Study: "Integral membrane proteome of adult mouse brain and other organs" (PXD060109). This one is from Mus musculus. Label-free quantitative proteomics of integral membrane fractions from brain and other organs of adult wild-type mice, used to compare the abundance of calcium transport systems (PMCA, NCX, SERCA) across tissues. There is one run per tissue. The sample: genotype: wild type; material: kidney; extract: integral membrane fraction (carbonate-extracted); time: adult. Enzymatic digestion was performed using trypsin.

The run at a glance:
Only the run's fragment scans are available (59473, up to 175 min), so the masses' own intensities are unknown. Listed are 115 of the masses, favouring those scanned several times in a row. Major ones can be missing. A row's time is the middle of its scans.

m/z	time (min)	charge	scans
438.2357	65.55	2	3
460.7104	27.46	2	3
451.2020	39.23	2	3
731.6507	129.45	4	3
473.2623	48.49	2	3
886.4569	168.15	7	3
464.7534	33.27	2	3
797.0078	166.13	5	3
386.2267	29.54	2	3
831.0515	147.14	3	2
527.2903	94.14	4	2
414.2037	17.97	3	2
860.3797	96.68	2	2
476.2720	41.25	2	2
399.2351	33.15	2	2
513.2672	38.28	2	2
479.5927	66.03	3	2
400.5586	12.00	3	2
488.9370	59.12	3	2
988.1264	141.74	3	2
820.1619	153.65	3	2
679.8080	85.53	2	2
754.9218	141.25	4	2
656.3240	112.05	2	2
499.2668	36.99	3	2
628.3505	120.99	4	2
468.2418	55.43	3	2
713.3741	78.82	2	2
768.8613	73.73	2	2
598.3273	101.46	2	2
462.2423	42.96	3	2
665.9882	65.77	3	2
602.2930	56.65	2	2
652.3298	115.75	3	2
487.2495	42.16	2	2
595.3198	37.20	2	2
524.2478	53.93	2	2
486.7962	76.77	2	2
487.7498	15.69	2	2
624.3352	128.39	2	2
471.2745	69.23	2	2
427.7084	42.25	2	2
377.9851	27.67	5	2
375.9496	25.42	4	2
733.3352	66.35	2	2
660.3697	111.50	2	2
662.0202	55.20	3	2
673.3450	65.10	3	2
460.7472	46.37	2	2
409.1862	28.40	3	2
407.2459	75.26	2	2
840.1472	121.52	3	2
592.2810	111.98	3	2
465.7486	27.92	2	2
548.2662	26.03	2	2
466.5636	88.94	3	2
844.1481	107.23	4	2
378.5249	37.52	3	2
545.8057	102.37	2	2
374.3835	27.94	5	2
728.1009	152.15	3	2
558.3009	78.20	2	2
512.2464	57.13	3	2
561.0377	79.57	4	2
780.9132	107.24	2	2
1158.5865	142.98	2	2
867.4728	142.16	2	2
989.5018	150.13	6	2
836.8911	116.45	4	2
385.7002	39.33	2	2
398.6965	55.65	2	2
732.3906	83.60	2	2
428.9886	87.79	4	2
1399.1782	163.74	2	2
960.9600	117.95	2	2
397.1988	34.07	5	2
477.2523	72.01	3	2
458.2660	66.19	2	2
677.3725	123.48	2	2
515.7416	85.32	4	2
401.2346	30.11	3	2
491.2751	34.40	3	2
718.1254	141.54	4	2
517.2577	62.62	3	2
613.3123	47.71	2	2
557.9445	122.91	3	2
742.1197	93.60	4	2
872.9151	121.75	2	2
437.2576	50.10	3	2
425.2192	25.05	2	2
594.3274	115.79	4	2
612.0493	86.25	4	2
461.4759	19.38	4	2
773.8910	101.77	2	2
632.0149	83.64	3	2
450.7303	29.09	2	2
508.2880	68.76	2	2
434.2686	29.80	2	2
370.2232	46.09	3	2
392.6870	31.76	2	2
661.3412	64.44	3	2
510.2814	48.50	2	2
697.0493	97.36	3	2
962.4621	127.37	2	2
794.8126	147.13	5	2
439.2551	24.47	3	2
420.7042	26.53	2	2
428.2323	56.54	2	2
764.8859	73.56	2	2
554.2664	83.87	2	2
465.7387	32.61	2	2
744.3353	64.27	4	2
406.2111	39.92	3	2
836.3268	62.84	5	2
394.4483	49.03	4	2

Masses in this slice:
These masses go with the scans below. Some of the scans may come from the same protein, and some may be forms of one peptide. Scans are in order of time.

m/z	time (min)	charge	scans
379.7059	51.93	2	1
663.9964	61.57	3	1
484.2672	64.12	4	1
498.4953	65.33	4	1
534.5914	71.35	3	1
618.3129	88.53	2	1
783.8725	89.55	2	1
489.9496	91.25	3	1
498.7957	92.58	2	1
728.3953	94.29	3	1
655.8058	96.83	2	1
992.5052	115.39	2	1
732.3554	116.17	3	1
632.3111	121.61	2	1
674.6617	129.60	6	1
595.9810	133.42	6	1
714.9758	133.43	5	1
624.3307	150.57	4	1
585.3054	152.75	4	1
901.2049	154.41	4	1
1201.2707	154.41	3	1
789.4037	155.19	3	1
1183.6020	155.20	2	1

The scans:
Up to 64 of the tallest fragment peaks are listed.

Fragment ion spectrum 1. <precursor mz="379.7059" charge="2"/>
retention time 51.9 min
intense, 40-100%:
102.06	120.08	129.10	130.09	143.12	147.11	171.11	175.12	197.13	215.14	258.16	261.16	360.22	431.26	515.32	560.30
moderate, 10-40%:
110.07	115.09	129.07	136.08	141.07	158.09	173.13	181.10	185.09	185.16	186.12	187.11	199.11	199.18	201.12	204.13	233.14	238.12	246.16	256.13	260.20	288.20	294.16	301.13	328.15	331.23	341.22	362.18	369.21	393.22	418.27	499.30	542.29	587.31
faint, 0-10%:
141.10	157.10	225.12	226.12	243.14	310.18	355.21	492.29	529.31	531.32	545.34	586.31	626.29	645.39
ID: [Formyl]-GIEAVGGK (85%)
Source protein: Cytochrome b-c1 complex subunit 2, mitochondrial (Uqcrc2, Q9DB77)
Peak annotations: imm. E at 102.06, y1-H2O at 129.10, y1-NH3 at 130.09, y1 at 147.11, a2 at 171.11, b2-H2O at 181.10, y2-H2O at 186.12, y2-NH3 at 187.11, b2 at 199.11, y2 at 204.13, y3 at 261.16, b3 at 328.15, y4 at 360.22, y5 at 431.26, y6-H2O at 542.29, y6 at 560.30

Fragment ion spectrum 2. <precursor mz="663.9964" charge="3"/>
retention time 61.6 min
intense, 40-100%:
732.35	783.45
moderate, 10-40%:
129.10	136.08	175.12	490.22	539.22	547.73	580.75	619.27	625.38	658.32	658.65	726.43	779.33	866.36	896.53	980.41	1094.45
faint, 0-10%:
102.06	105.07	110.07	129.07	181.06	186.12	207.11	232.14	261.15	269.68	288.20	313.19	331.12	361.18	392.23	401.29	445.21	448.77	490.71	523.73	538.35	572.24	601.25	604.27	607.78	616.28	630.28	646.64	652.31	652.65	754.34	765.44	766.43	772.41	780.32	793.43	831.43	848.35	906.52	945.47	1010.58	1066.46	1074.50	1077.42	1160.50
ID: AGSRYEDSNNLGTSHLLR (99%)
Source protein: Cytochrome b-c1 complex subunit 2, mitochondrial (Uqcrc2, Q9DB77)
Peak annotations: imm. E at 102.06, imm. H at 110.07, b2 at 129.07, imm. Y at 136.08, y1 at 175.12, y4^2 at 269.68, y2 at 288.20, y5^2 at 313.19, y7^2 at 392.23, y3 at 401.29, y8^2 at 448.77, b9^2 at 490.71, y4 at 538.35, b10-NH3^2 at 539.22, b10^2 at 547.73, b11^2 at 604.27, y5 at 625.38, parent-NH3^3 at 658.32, parent-NH3^3 M+1 at 658.65, y6 at 726.43, y7-H2O at 765.44, b7 at 779.33, y7 at 783.45, b8-H2O at 848.35, b8 at 866.36, y8 at 896.53, b9 at 980.41, y9 at 1010.58, a10 at 1066.46, b10-NH3 at 1077.42, b10 at 1094.45
Probably co-isolated: SSEHKNAYENVLEEEGR (3+, m/z 664.31): y2 at 232.14, y3 at 361.18, y4 at 490.22, y5 at 619.27, y6 at 732.35, b7 at 754.34, y8 at 945.47, y9 at 1074.50, b10 at 1160.50

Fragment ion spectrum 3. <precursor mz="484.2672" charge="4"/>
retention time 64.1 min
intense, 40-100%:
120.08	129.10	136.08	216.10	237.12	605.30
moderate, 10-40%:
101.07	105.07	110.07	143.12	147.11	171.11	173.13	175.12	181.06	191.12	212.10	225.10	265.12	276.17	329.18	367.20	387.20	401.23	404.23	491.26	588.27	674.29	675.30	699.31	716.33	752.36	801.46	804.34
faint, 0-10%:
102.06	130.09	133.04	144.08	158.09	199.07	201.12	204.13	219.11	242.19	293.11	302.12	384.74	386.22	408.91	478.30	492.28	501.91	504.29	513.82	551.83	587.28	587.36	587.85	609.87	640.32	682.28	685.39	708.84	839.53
ID: SQLKIDKAVAFQNSQTR (99%)
Source protein: Cytochrome b-c1 complex subunit 2, mitochondrial (Uqcrc2, Q9DB77)
Peak annotations: imm. Q at 101.07, imm. F at 120.08, AV-CO internal at 143.12, y1-NH3 at 158.09, AV internal at 171.11, y1 at 175.12, AF-CO internal at 191.12, b2-NH3 at 199.07, b2 at 216.10, AF internal at 219.11, y4-H2O^2 at 237.12, LK internal at 242.19, y2 at 276.17, b3 at 329.18, y3-H2O at 386.22, y3-NH3 at 387.20, b11^3 at 401.23, y3 at 404.23, y4 at 491.26, y5-NH3 at 588.27, y5 at 605.30, b6 at 685.39, y6-NH3 at 716.33

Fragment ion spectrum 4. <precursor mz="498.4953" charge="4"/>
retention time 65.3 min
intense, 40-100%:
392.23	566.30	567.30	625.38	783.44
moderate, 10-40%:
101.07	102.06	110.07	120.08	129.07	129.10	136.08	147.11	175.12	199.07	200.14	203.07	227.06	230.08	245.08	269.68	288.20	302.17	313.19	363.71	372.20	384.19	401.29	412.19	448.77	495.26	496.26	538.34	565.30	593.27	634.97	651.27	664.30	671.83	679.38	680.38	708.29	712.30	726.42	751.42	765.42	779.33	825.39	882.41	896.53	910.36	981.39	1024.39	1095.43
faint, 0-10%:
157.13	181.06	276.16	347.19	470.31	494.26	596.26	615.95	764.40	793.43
Against scan 2, this peptide measures about 0.98 Da heavier. Shared peaks include that scan's y4^2, y5, y5^2, y6, y7, y7^2, y8 and y8^2. Moved by the same mass: scan 2's b9 to 981.39, b10 to 1095.43.
ID: AGSRYEDSN[Deamidated]NLGTSHLLR (65%); alternatively AGSRYEDSNN[Deamidated]LGTSHLLR (30%)
Source protein: Cytochrome b-c1 complex subunit 2, mitochondrial (Uqcrc2, Q9DB77)
Peak annotations under the best match: a2 at 101.07, imm. E at 102.06, imm. H at 110.07, b2 at 129.07, imm. Y at 136.08, y1 at 175.12, DS internal at 203.07, ED-H2O internal at 227.06, N[Deamidated]N internal at 230.08, ED internal at 245.08, y4^2 at 269.68, y2 at 288.20, y5^2 at 313.19, y6^2 at 363.71, b4 at 372.20, y7^2 at 392.23, y3 at 401.29, y8^2 at 448.77, y4 at 538.34, y5 at 625.38, b6 at 664.30, y6 at 726.42, y7-H2O at 765.42, b7 at 779.33, y7 at 783.44, y8 at 896.53, b9 at 981.39, b10 at 1095.43

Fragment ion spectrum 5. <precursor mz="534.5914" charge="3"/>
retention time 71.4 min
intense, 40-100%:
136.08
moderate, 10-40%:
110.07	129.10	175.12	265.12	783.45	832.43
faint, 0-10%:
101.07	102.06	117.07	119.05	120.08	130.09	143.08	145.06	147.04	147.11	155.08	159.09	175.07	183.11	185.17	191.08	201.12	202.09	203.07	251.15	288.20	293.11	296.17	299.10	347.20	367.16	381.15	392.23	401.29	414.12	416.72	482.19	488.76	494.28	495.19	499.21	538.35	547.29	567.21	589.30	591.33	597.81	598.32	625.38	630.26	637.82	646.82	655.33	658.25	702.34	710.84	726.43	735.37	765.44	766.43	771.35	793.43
ID: YEDSN[Ammonia-loss]NLGTSHLLR (35%); alternatively YEDSNN[Ammonia-loss]LGTSHLLR (35%)
Source protein: Cytochrome b-c1 complex subunit 2, mitochondrial (Uqcrc2, Q9DB77), if the peptide is right
Peak annotations under the best match: imm. E at 102.06, imm. H at 110.07, imm. Y at 136.08, DS-CO internal at 175.07, y1 at 175.12, DS internal at 203.07, HL internal at 251.15, a2 at 265.12, y2 at 288.20, b2 at 293.11, SN[Ammonia-loss]N internal at 299.10, y7^2 at 392.23, y3 at 401.29, DSN[Ammonia-loss]N internal at 414.12, y4 at 538.35, y11-NH3^2 at 589.30, y11^2 at 597.81, y5 at 625.38, y12-NH3^2 at 646.82, y12^2 at 655.33, y13-H2O^2 at 710.84, y6 at 726.43, y7-H2O at 765.44, y7 at 783.45

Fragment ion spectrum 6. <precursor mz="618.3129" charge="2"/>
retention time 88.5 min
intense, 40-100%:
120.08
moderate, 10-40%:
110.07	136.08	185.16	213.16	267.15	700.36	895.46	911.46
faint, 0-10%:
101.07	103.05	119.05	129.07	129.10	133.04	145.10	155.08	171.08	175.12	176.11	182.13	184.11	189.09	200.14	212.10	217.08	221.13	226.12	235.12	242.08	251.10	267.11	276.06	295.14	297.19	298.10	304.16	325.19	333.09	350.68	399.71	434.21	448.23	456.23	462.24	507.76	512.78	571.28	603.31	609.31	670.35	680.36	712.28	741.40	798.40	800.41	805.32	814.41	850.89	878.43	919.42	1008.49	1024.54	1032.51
ID: QVAEQFLNMR (90%)
Source protein: Cytochrome b-c1 complex subunit 2, mitochondrial (Uqcrc2, Q9DB77)
Peak annotations: a1 at 101.07, imm. F at 120.08, y1 at 175.12, a2 at 200.14, parent-H2O^2 at 609.31, y5 at 680.36, b7-H2O at 798.40, y8 at 1008.49

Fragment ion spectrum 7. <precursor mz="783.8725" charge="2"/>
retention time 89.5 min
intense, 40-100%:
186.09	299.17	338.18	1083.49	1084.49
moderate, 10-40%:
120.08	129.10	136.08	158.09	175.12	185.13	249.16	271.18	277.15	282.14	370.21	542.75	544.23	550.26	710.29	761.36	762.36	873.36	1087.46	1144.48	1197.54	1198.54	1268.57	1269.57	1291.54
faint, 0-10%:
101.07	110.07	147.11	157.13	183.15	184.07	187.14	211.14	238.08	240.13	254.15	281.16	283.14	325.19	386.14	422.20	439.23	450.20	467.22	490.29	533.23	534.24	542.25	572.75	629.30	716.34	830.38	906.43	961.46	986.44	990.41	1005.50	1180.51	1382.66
ID: NALANPLYC[Carbamidomethyl]PDYR (99%)
Source protein: Cytochrome b-c1 complex subunit 2, mitochondrial (Uqcrc2, Q9DB77)
Peak annotations: imm. Y at 136.08, AL-CO internal at 157.13, a2 at 158.09, y1 at 175.12, PL-CO internal at 183.15, AL internal at 185.13, b2 at 186.09, PL internal at 211.14, LY-CO internal at 249.16, a3 at 271.18, LY internal at 277.15, b3-H2O at 281.16, b3-NH3 at 282.14, b3 at 299.17, NPL internal at 325.19, y2 at 338.18, b4 at 370.21, b5-NH3 at 467.22, y4-NH3 at 533.23, PLYC[Carbamidomethyl] internal at 534.24, y8^2 at 542.25, y8^2 M+1 at 542.75, y4 at 550.26, y5 at 710.29, y6 at 873.36, y7 at 986.44, y8 at 1083.49, y8 M+1 at 1084.49, y9-NH3 at 1180.51, y9 at 1197.54, y9 M+1 at 1198.54, y10 at 1268.57

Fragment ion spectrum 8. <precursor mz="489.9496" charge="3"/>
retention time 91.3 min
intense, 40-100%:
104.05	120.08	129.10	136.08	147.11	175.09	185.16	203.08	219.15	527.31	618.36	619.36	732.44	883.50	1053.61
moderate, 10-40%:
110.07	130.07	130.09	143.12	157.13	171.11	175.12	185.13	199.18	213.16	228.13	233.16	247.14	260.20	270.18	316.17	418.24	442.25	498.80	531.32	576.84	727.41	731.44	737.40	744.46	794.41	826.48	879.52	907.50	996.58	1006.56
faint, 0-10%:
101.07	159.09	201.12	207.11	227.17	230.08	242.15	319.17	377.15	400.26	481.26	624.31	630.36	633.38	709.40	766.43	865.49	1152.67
ID: MALVGLGVSH[Carbamidomethyl]SVLK (70%)
Source protein: Cytochrome b-c1 complex subunit 2, mitochondrial (Uqcrc2, Q9DB77), if the peptide is right
Peak annotations: imm. M at 104.05, imm. H at 110.07, y1-H2O at 129.10, y1-NH3 at 130.09, GL-CO internal at 143.12, y1 at 147.11, AL-CO internal at 157.13, GL internal at 171.11, a2 at 175.09, AL internal at 185.13, LV-CO internal at 185.16, b2 at 203.08, LV internal at 213.16, GLG internal at 228.13, y2 at 260.20, LVG internal at 270.18, b3 at 316.17, y8^2 at 442.25, y9^2 at 498.80, y10^2 at 527.31, y11^2 at 576.84, y12^2 at 633.38, y6-H2O at 709.40, y6 at 727.41, y7 at 826.48, y8-H2O at 865.49, y8 at 883.50, y9 at 996.58, y10 at 1053.61, y11 at 1152.67

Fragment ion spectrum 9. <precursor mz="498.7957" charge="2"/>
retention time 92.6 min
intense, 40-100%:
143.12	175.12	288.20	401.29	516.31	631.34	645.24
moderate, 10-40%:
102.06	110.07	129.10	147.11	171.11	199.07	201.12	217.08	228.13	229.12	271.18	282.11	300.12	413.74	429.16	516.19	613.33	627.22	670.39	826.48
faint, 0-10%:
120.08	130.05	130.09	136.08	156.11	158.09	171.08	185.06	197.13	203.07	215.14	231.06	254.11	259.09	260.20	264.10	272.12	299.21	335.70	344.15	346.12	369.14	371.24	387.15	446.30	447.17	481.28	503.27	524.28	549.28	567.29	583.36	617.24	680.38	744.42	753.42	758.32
ID: GLGVSHSVLK (99%)
Source protein: Cytochrome b-c1 complex subunit 2, mitochondrial (Uqcrc2, Q9DB77)
Peak annotations: imm. H at 110.07, y1-H2O at 129.10, y1-NH3 at 130.09, a2 at 143.12, y1 at 147.11, b2 at 171.11, b3 at 228.13, y2 at 260.20, y6^2 at 335.70, y8^2 at 413.74, y4 at 446.30, y5 at 583.36, y6 at 670.39, y8 at 826.48

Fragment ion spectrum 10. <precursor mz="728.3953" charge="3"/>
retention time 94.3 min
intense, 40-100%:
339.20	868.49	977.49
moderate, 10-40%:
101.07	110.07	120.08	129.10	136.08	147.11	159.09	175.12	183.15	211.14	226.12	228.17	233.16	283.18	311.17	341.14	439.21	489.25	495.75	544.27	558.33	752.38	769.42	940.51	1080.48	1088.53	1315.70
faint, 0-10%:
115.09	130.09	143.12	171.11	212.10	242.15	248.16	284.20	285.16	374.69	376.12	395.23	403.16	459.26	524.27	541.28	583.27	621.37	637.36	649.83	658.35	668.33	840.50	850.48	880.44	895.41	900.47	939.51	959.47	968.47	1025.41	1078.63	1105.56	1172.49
ID: VKTSAAPGGVPLQPQDLEFTK (99%)
Source protein: Cytochrome b-c1 complex subunit 2, mitochondrial (Uqcrc2, Q9DB77)
Peak annotations: imm. Q at 101.07, imm. F at 120.08, y1-H2O at 129.10, y1-NH3 at 130.09, y1 at 147.11, b2-NH3 at 211.14, PGG internal at 212.10, QP internal at 226.12, b2 at 228.17, LQ internal at 242.15, y2 at 248.16, PGGV internal at 311.17, PLQ internal at 339.20, PQD internal at 341.14, y3 at 395.23, y8^2 at 489.25, y4 at 524.27, y9-H2O^2 at 544.27, b6 at 558.33, PQDLE internal at 583.27, y5 at 637.36, y11-NH3^2 at 649.83, y11^2 at 658.35, y6 at 752.38, b9 at 769.42, a10 at 840.50, b10-H2O at 850.48, b10 at 868.49, y7 at 880.44, y8-H2O at 959.47, y8 at 977.49, b12 at 1078.63, y9-NH3 at 1088.53, y9 at 1105.56, y11 at 1315.70

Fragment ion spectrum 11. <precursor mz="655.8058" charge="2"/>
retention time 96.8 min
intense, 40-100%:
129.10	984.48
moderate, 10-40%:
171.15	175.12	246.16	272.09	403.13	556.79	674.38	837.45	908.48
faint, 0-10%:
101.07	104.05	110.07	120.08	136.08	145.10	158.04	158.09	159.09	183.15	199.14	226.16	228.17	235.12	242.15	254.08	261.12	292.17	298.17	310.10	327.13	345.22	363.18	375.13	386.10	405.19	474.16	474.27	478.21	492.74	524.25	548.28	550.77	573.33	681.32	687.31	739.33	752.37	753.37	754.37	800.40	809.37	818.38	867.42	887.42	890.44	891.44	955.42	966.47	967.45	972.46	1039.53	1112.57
ID: [Formyl]-ENMAYTVEGIR (90%)
Source protein: Cytochrome b-c1 complex subunit 2, mitochondrial (Uqcrc2, Q9DB77)
Peak annotations: imm. M at 104.05, imm. Y at 136.08, b1 at 158.04, y1-NH3 at 158.09, y1 at 175.12, b2-H2O at 254.08, b2 at 272.09, y3 at 345.22, a3 at 375.13, b3-NH3 at 386.10, b3 at 403.13, b4 at 474.16, y4 at 474.27, y5 at 573.33, y6 at 674.38, y7 at 837.45, y8 at 908.48, y9 at 1039.53

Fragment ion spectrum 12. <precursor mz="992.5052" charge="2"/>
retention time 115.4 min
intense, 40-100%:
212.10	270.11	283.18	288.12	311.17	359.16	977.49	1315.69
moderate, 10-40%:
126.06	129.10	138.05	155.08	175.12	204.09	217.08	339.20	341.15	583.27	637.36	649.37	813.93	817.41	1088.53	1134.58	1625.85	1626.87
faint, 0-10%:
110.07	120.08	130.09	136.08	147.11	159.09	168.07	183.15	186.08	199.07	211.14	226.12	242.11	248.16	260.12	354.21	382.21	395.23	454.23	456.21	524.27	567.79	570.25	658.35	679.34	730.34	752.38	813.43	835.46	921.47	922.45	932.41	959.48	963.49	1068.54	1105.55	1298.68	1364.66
Relative to scan 10, the neutral mass is about 199.17 Da lighter. Recurring here: scan 10's y3, y4, y5, y6, y8, y9, y11 and y11^2. Shifted by that mass: that scan's b6 to 359.16 (b4 here), b9 to 570.25 (b7 here).
ID: [Formyl]-TSAAPGGVPLQPQDLEFTK (85%)
Source protein: Cytochrome b-c1 complex subunit 2, mitochondrial (Uqcrc2, Q9DB77)
Peak annotations: imm. F at 120.08, y1-H2O at 129.10, y1-NH3 at 130.09, y1 at 147.11, PG internal at 155.08, PL-CO internal at 183.15, b2-H2O at 199.07, PL internal at 211.14, PGG internal at 212.10, b2 at 217.08, QP internal at 226.12, y2 at 248.16, a3 at 260.12, b3-H2O at 270.11, b3 at 288.12, PGGV internal at 311.17, PLQ internal at 339.20, b4-H2O at 341.15, b4 at 359.16, y3 at 395.23, PQDL internal at 454.23, b5 at 456.21, y4 at 524.27, b7 at 570.25, PQDLE internal at 583.27, y5 at 637.36, y11^2 at 658.35, PLQPQD internal at 679.34, PQDLEF internal at 730.34, y6 at 752.38, y15^2 at 813.43, y15^2 M+1 at 813.93, y8-H2O at 959.48, y8 at 977.49, y9-NH3 at 1088.53, y9 at 1105.55, y11 at 1315.69, y15 at 1625.85

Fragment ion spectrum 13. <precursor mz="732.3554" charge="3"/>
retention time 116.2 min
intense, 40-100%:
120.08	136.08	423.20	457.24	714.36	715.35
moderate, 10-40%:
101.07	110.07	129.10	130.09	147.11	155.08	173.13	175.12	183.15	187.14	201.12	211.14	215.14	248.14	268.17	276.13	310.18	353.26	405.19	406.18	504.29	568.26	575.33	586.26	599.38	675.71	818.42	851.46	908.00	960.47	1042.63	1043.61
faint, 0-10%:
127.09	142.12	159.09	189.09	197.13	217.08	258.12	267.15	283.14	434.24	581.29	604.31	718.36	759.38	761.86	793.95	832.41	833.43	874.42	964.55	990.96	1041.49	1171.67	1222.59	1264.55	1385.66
ID: no confident match

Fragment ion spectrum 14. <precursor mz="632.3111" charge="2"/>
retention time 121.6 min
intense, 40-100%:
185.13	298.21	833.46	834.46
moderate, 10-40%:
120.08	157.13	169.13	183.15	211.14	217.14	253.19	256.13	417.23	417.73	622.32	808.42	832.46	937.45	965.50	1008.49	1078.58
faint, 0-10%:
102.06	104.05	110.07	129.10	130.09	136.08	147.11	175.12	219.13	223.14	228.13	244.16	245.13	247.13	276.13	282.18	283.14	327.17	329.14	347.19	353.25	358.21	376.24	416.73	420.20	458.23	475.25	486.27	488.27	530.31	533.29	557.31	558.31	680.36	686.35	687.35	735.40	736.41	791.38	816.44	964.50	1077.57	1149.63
ID: [Formyl]-QVAEQFLNMR (40%)
Source protein: Cytochrome b-c1 complex subunit 2, mitochondrial (Uqcrc2, Q9DB77), if the peptide is right
Peak annotations: imm. E at 102.06, imm. M at 104.05, imm. F at 120.08, y1 at 175.12, a2 at 228.13, b2 at 256.13, b3 at 327.17, y3 at 420.20, y4 at 533.29, y5 at 680.36, y6 at 808.42, y7 at 937.45, y8 at 1008.49

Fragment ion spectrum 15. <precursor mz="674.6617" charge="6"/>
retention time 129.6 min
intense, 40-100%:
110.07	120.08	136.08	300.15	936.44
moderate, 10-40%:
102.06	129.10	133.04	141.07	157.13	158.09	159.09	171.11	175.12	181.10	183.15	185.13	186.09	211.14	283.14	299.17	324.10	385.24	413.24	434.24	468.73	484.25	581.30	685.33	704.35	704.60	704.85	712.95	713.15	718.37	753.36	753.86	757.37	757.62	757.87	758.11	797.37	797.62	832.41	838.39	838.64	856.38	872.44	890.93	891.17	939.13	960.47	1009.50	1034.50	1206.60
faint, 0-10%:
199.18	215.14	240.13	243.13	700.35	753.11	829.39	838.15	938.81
Relative to scan 7, the neutral mass is about 2476.20 Da heavier. Shared peaks include that scan's b2, b3 and y1.
ID: NALANPLYC[Carbamidomethyl]PDYRMGKITSEELHYFVQNHFTSAR (90%)
Source protein: Cytochrome b-c1 complex subunit 2, mitochondrial (Uqcrc2, Q9DB77)
Peak annotations: imm. E at 102.06, imm. H at 110.07, imm. F at 120.08, imm. C(cam) at 133.04, imm. Y at 136.08, a2 at 158.09, y1 at 175.12, b2 at 186.09, b3 at 299.17, y4 at 434.24, b5 at 484.25, b6 at 581.30, y11^2 at 685.33, y6 at 718.37, y12^2 at 753.86, y7 at 832.41, y23^3 at 938.81, y23^3 M+1 at 939.13, y8 at 960.47, y25^3 at 1009.50, y10 at 1206.60

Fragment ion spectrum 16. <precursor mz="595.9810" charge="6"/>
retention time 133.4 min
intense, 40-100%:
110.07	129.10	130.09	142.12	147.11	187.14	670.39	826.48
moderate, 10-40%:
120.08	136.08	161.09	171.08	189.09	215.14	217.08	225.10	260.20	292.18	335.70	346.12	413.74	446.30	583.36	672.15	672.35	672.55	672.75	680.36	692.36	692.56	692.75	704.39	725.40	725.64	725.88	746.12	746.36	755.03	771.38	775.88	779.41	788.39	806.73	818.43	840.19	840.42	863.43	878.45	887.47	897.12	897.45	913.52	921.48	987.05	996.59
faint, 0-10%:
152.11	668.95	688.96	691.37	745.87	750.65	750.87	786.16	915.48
Relative to scan 9, this peptide measures about 2574.27 Da heavier. The peaks in common include that scan's y1, y2, y4, y5, y6, y6^2, y8 and y8^2.
ID: ITSEELHYFVQNHFTSARMALVGLGVSHSVLK (90%)
Source protein: Cytochrome b-c1 complex subunit 2, mitochondrial (Uqcrc2, Q9DB77)
Peak annotations: imm. H at 110.07, imm. F at 120.08, y1-H2O at 129.10, y1-NH3 at 130.09, imm. Y at 136.08, y1 at 147.11, TS-CO internal at 161.09, TS-H2O internal at 171.08, a2 at 187.14, TS internal at 189.09, b2 at 215.14, SE internal at 217.08, SH internal at 225.10, y2 at 260.20, y5^2 at 292.18, y6^2 at 335.70, SEE internal at 346.12, y8^2 at 413.74, y4 at 446.30, y5 at 583.36, y6 at 670.39, y8 at 826.48, y18^2 at 913.52, y19^2 at 987.05, y10 at 996.59

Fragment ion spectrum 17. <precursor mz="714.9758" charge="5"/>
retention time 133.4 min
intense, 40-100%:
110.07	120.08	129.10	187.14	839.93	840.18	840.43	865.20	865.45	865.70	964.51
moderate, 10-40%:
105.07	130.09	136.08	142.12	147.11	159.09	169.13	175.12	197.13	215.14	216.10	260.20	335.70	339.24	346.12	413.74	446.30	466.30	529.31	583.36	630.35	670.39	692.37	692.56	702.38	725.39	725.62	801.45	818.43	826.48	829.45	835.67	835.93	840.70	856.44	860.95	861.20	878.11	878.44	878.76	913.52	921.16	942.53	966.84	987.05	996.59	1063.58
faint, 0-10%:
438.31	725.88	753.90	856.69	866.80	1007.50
The same neutral mass as scan 16, at another charge and at about the same time. Recurring here: scan 16's y5, y6, y6^2, y8, y8^2, y10, y18^2 and y19^2.
ID: ITSEELHYFVQNHFTSARMALVGLGVSHSVLK (90%)
Source protein: Cytochrome b-c1 complex subunit 2, mitochondrial (Uqcrc2, Q9DB77)
Peak annotations: imm. H at 110.07, imm. F at 120.08, y1-H2O at 129.10, y1-NH3 at 130.09, imm. Y at 136.08, y1 at 147.11, a2 at 187.14, b2-H2O at 197.13, b2 at 215.14, y2 at 260.20, y6^2 at 335.70, SEE internal at 346.12, y8^2 at 413.74, y4 at 446.30, y5 at 583.36, y6 at 670.39, y8 at 826.48, y24^3 at 866.80, b23^3 at 878.11, b23^3 M+1 at 878.44, y18^2 at 913.52, y25^3 at 921.16, y26^3 at 966.84, y19^2 at 987.05, y10 at 996.59
Probably co-isolated: LGPVVYVLDLADR (2+, m/z 715.41): y1 at 175.12, b5 at 466.30, y6 at 702.38, y7 at 801.45, y8 at 964.51, y9 at 1063.58

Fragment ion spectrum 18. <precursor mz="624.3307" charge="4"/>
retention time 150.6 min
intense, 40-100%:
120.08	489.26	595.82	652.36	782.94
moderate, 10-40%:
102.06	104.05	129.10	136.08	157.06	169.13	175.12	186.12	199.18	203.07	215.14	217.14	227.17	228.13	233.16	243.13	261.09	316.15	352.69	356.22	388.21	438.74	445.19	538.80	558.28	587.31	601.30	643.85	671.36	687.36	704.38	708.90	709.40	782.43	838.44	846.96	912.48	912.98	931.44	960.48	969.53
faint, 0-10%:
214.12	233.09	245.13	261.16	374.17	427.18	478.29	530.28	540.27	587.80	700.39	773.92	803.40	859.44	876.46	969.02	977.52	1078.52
ID: SDIEILMEFLLNVTTAPEFRR (99%)
Source protein: Cytochrome b-c1 complex subunit 2, mitochondrial (Uqcrc2, Q9DB77)
Peak annotations: imm. E at 102.06, imm. M at 104.05, imm. F at 120.08, y1 at 175.12, NV-CO internal at 186.12, IL-CO internal at 199.18, b2 at 203.07, NV internal at 214.12, IE-CO internal at 215.14, LM-CO internal at 217.14, IL internal at 227.17, LN internal at 228.13, ME-CO internal at 233.09, FL-CO internal at 233.16, IE internal at 243.13, LM internal at 245.13, ME internal at 261.09, FL internal at 261.16, b3 at 316.15, y5^2 at 352.69, IEI internal at 356.22, LME internal at 374.17, y6^2 at 388.21, b4-H2O at 427.18, y7^2 at 438.74, b4 at 445.19, y3 at 478.29, y8^2 at 489.26, y9-NH3^2 at 530.28, y9^2 at 538.80, b5-H2O at 540.27, b5 at 558.28, y10-NH3^2 at 587.31, y10^2 at 595.82, y11-NH3^2 at 643.85, y11^2 at 652.36, b6 at 671.36, y5-NH3 at 687.36, y12-NH3^2 at 700.39, y5 at 704.38, y12^2 at 708.90, y12^2 M+1 at 709.40, y13-NH3^2 at 773.92, y13^2 at 782.43, y13^2 M+1 at 782.94, y14-NH3^2 at 838.44, y14^2 at 846.96, y7-NH3 at 859.44, y15^2 at 912.48, y15^2 M+1 at 912.98, b8 at 931.44, y8-NH3 at 960.48, y16^2 at 969.02, y16^2 M+1 at 969.53, y8 at 977.52, b9 at 1078.52

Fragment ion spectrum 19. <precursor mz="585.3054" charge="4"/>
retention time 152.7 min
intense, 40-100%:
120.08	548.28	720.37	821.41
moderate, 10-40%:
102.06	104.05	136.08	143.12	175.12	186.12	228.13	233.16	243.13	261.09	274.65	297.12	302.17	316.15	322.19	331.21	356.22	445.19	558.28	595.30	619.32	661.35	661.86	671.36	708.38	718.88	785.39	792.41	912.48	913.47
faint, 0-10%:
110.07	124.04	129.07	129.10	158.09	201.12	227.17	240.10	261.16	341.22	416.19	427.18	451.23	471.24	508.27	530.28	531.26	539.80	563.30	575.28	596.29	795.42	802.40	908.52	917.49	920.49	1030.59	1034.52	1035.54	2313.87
Relative to scan 18, this peptide measures about 156.10 Da lighter. Recurring here: scan 18's b3, b4, b5, b6 and y1. Shifted by that mass, divided by the ion's charge: that scan's y3 to 322.19 (y2 here), y5 to 548.28 (y4 here), y5^2 to 274.65 (y4^2 here), y8 to 821.41 (y7 here).
ID: SDIEILMEFLLNVTTAPEFR (99%)
Source protein: Cytochrome b-c1 complex subunit 2, mitochondrial (Uqcrc2, Q9DB77)
Peak annotations: imm. E at 102.06, imm. M at 104.05, imm. F at 120.08, y1-NH3 at 158.09, y1 at 175.12, VT internal at 201.12, IL internal at 227.17, LN internal at 228.13, IE internal at 243.13, ME internal at 261.09, y4^2 at 274.65, VTT internal at 302.17, b3 at 316.15, y2 at 322.19, LLN internal at 341.22, IEI internal at 356.22, b4-H2O at 427.18, b4 at 445.19, y3 at 451.23, y4-H2O at 530.28, y4-NH3 at 531.26, y4 at 548.28, b5 at 558.28, y5 at 619.32, b6 at 671.36, y6 at 720.37, b7 at 802.40, y7 at 821.41, y8 at 920.49, y9 at 1034.52

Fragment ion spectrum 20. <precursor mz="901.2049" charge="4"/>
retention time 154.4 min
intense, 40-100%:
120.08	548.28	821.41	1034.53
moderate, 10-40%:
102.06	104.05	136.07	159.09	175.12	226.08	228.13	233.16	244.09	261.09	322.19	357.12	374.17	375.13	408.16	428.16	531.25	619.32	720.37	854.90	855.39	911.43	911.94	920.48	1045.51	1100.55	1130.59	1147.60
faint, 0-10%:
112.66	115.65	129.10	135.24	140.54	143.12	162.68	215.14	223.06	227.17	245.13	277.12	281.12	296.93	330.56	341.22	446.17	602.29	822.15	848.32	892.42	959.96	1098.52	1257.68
Relative to scan 19, this peptide measures about 1263.60 Da heavier. The peaks in common include scan 19's y1, y2, y4, y5, y6, y7, y8 and y9.
ID: ENMAYTVEGIRSDIEILMEFLLNVTTAPEFR (90%)
Source protein: Cytochrome b-c1 complex subunit 2, mitochondrial (Uqcrc2, Q9DB77)
Peak annotations: a1 at 102.06, imm. M at 104.05, imm. F at 120.08, imm. Y at 136.07, y1 at 175.12, b2-H2O at 226.08, IL internal at 227.17, LN internal at 228.13, b2 at 244.09, LM internal at 245.13, ME internal at 261.09, EF internal at 277.12, y2 at 322.19, LLN internal at 341.22, b3-H2O at 357.12, LME internal at 374.17, b3 at 375.13, MEF internal at 408.16, b4-H2O at 428.16, b4 at 446.17, y4-NH3 at 531.25, y4 at 548.28, y5-NH3 at 602.29, y5 at 619.32, y6 at 720.37, y7 at 821.41, b15^2 at 854.90, b15^2 M+1 at 855.39, b16^2 at 911.43, y8 at 920.48, y9 at 1034.53, y10-NH3 at 1130.59, y10 at 1147.60

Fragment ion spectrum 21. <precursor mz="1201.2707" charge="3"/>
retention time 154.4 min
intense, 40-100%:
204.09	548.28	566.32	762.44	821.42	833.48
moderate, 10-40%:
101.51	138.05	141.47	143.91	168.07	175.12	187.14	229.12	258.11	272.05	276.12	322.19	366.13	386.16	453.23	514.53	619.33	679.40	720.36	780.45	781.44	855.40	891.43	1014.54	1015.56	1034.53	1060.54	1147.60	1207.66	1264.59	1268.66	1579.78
The same neutral mass as scan 20, in a different charge state and at about the same time. Shared peaks include scan 20's y1, y2, y4, y5, y6, y7, y9 and y10.
ID: ENMAYTVEGIRSDIEILMEFLLNVTTAPEFR (90%)
Source protein: Cytochrome b-c1 complex subunit 2, mitochondrial (Uqcrc2, Q9DB77)
Peak annotations: y1 at 175.12, y2 at 322.19, y4 at 548.28, y5 at 619.33, y6 at 720.36, y7 at 821.42, y9 at 1034.53, y10 at 1147.60, b11 at 1264.59

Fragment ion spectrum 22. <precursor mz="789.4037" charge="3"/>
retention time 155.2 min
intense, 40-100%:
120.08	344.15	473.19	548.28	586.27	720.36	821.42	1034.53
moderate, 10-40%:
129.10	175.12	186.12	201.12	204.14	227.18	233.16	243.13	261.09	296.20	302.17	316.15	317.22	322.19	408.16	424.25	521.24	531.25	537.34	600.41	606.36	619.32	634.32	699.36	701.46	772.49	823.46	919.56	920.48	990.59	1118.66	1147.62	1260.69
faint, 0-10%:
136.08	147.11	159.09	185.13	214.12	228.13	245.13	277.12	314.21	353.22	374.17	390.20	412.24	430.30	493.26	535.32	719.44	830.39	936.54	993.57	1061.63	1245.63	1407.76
Relative to scan 19, this peptide measures about 28.00 Da heavier. Recurring here: scan 19's y1, y2, y4, y5, y6, y7, y8 and y9. Moved by the same mass: scan 19's b3 to 344.15, b4 to 473.19, b5 to 586.27, b6 to 699.36, b7 to 830.39.
ID: [Formyl]-SDIEILMEFLLNVTTAPEFR (90%)
Source protein: Cytochrome b-c1 complex subunit 2, mitochondrial (Uqcrc2, Q9DB77)
Peak annotations: imm. F at 120.08, y1 at 175.12, NV-CO internal at 186.12, VT internal at 201.12, NV internal at 214.12, IL internal at 227.18, LN internal at 228.13, IE internal at 243.13, LM internal at 245.13, ME internal at 261.09, EF internal at 277.12, a3 at 316.15, y2 at 322.19, b3 at 344.15, LME internal at 374.17, EFL internal at 390.20, MEF internal at 408.16, b4 at 473.19, LMEF internal at 521.24, y4-NH3 at 531.25, y4 at 548.28, b5 at 586.27, y5 at 619.32, b6 at 699.36, y6 at 720.36, y7 at 821.42, b7 at 830.39, y8 at 920.48, y9 at 1034.53, y10 at 1147.62, y11 at 1260.69, y12 at 1407.76

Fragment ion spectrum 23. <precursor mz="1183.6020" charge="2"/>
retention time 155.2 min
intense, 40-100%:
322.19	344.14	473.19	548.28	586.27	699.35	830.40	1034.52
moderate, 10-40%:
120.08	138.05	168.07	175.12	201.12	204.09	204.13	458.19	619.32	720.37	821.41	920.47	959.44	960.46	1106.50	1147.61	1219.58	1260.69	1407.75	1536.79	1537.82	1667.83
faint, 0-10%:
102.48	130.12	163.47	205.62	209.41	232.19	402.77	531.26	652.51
The same neutral mass as scan 22, in a different charge state and at about the same time. Recurring here: scan 22's y5, y6, y7, y8, y9, y10, y11 and y12.
ID: [Formyl]-SDIEILMEFLLNVTTAPEFR (90%)
Source protein: Cytochrome b-c1 complex subunit 2, mitochondrial (Uqcrc2, Q9DB77)
Peak annotations: imm. F at 120.08, y1 at 175.12, VT internal at 201.12, y2 at 322.19, b3 at 344.14, b4 at 473.19, y4-NH3 at 531.26, y4 at 548.28, b5 at 586.27, y5 at 619.32, b6 at 699.35, y6 at 720.37, y7 at 821.41, b7 at 830.40, y8 at 920.47, b8 at 959.44, y9 at 1034.52, b9 at 1106.50, y10 at 1147.61, b10 at 1219.58, y11 at 1260.69, y12 at 1407.75, y13 at 1536.79, y14 at 1667.83

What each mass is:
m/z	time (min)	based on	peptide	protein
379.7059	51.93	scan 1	[Formyl]-GIEAVGGK	Uqcrc2
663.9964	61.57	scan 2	AGSRYEDSNNLGTSHLLR	Uqcrc2
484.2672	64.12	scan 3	SQLKIDKAVAFQNSQTR	Uqcrc2
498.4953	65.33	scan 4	AGSRYEDSN[Deamidated]NLGTSHLLR (site uncertain)	Uqcrc2
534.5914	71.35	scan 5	YEDSN[Ammonia-loss]NLGTSHLLR (only a guess)	Uqcrc2, if the peptide is right
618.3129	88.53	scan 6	QVAEQFLNMR	Uqcrc2
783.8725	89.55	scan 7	NALANPLYC[Carbamidomethyl]PDYR	Uqcrc2
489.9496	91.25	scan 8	MALVGLGVSH[Carbamidomethyl]SVLK (uncertain)	Uqcrc2, if the peptide is right
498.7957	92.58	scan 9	GLGVSHSVLK	Uqcrc2
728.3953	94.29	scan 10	VKTSAAPGGVPLQPQDLEFTK	Uqcrc2
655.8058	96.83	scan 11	[Formyl]-ENMAYTVEGIR	Uqcrc2
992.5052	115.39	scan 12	[Formyl]-TSAAPGGVPLQPQDLEFTK	Uqcrc2
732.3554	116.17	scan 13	unknown	-
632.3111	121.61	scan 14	[Formyl]-QVAEQFLNMR (only a guess)	Uqcrc2, if the peptide is right
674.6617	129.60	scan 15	NALANPLYC[Carbamidomethyl]PDYRMGKITSEELHYFVQNHFTSAR	Uqcrc2
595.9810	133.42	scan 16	ITSEELHYFVQNHFTSARMALVGLGVSHSVLK	Uqcrc2
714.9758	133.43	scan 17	ITSEELHYFVQNHFTSARMALVGLGVSHSVLK	Uqcrc2
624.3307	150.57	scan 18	SDIEILMEFLLNVTTAPEFRR	Uqcrc2
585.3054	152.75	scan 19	SDIEILMEFLLNVTTAPEFR	Uqcrc2
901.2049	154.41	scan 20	ENMAYTVEGIRSDIEILMEFLLNVTTAPEFR	Uqcrc2
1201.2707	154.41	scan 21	ENMAYTVEGIRSDIEILMEFLLNVTTAPEFR	Uqcrc2
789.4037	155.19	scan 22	[Formyl]-SDIEILMEFLLNVTTAPEFR	Uqcrc2
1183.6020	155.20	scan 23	[Formyl]-SDIEILMEFLLNVTTAPEFR	Uqcrc2

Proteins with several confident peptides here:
- Scans 1, 2, 3, 4, 6, 7, 9, 10, 11, 12, 15, 16, 17, 18, 19, 20, 21, 22 and 23: 14 peptides of Cytochrome b-c1 complex subunit 2, mitochondrial (Uqcrc2, Q9DB77). These scans cover residues 22-42, 67-84, 102-109, 117-148, 156-172 and 184-241 of its 453 residues. Scans 5, 8 and 14 may belong here too.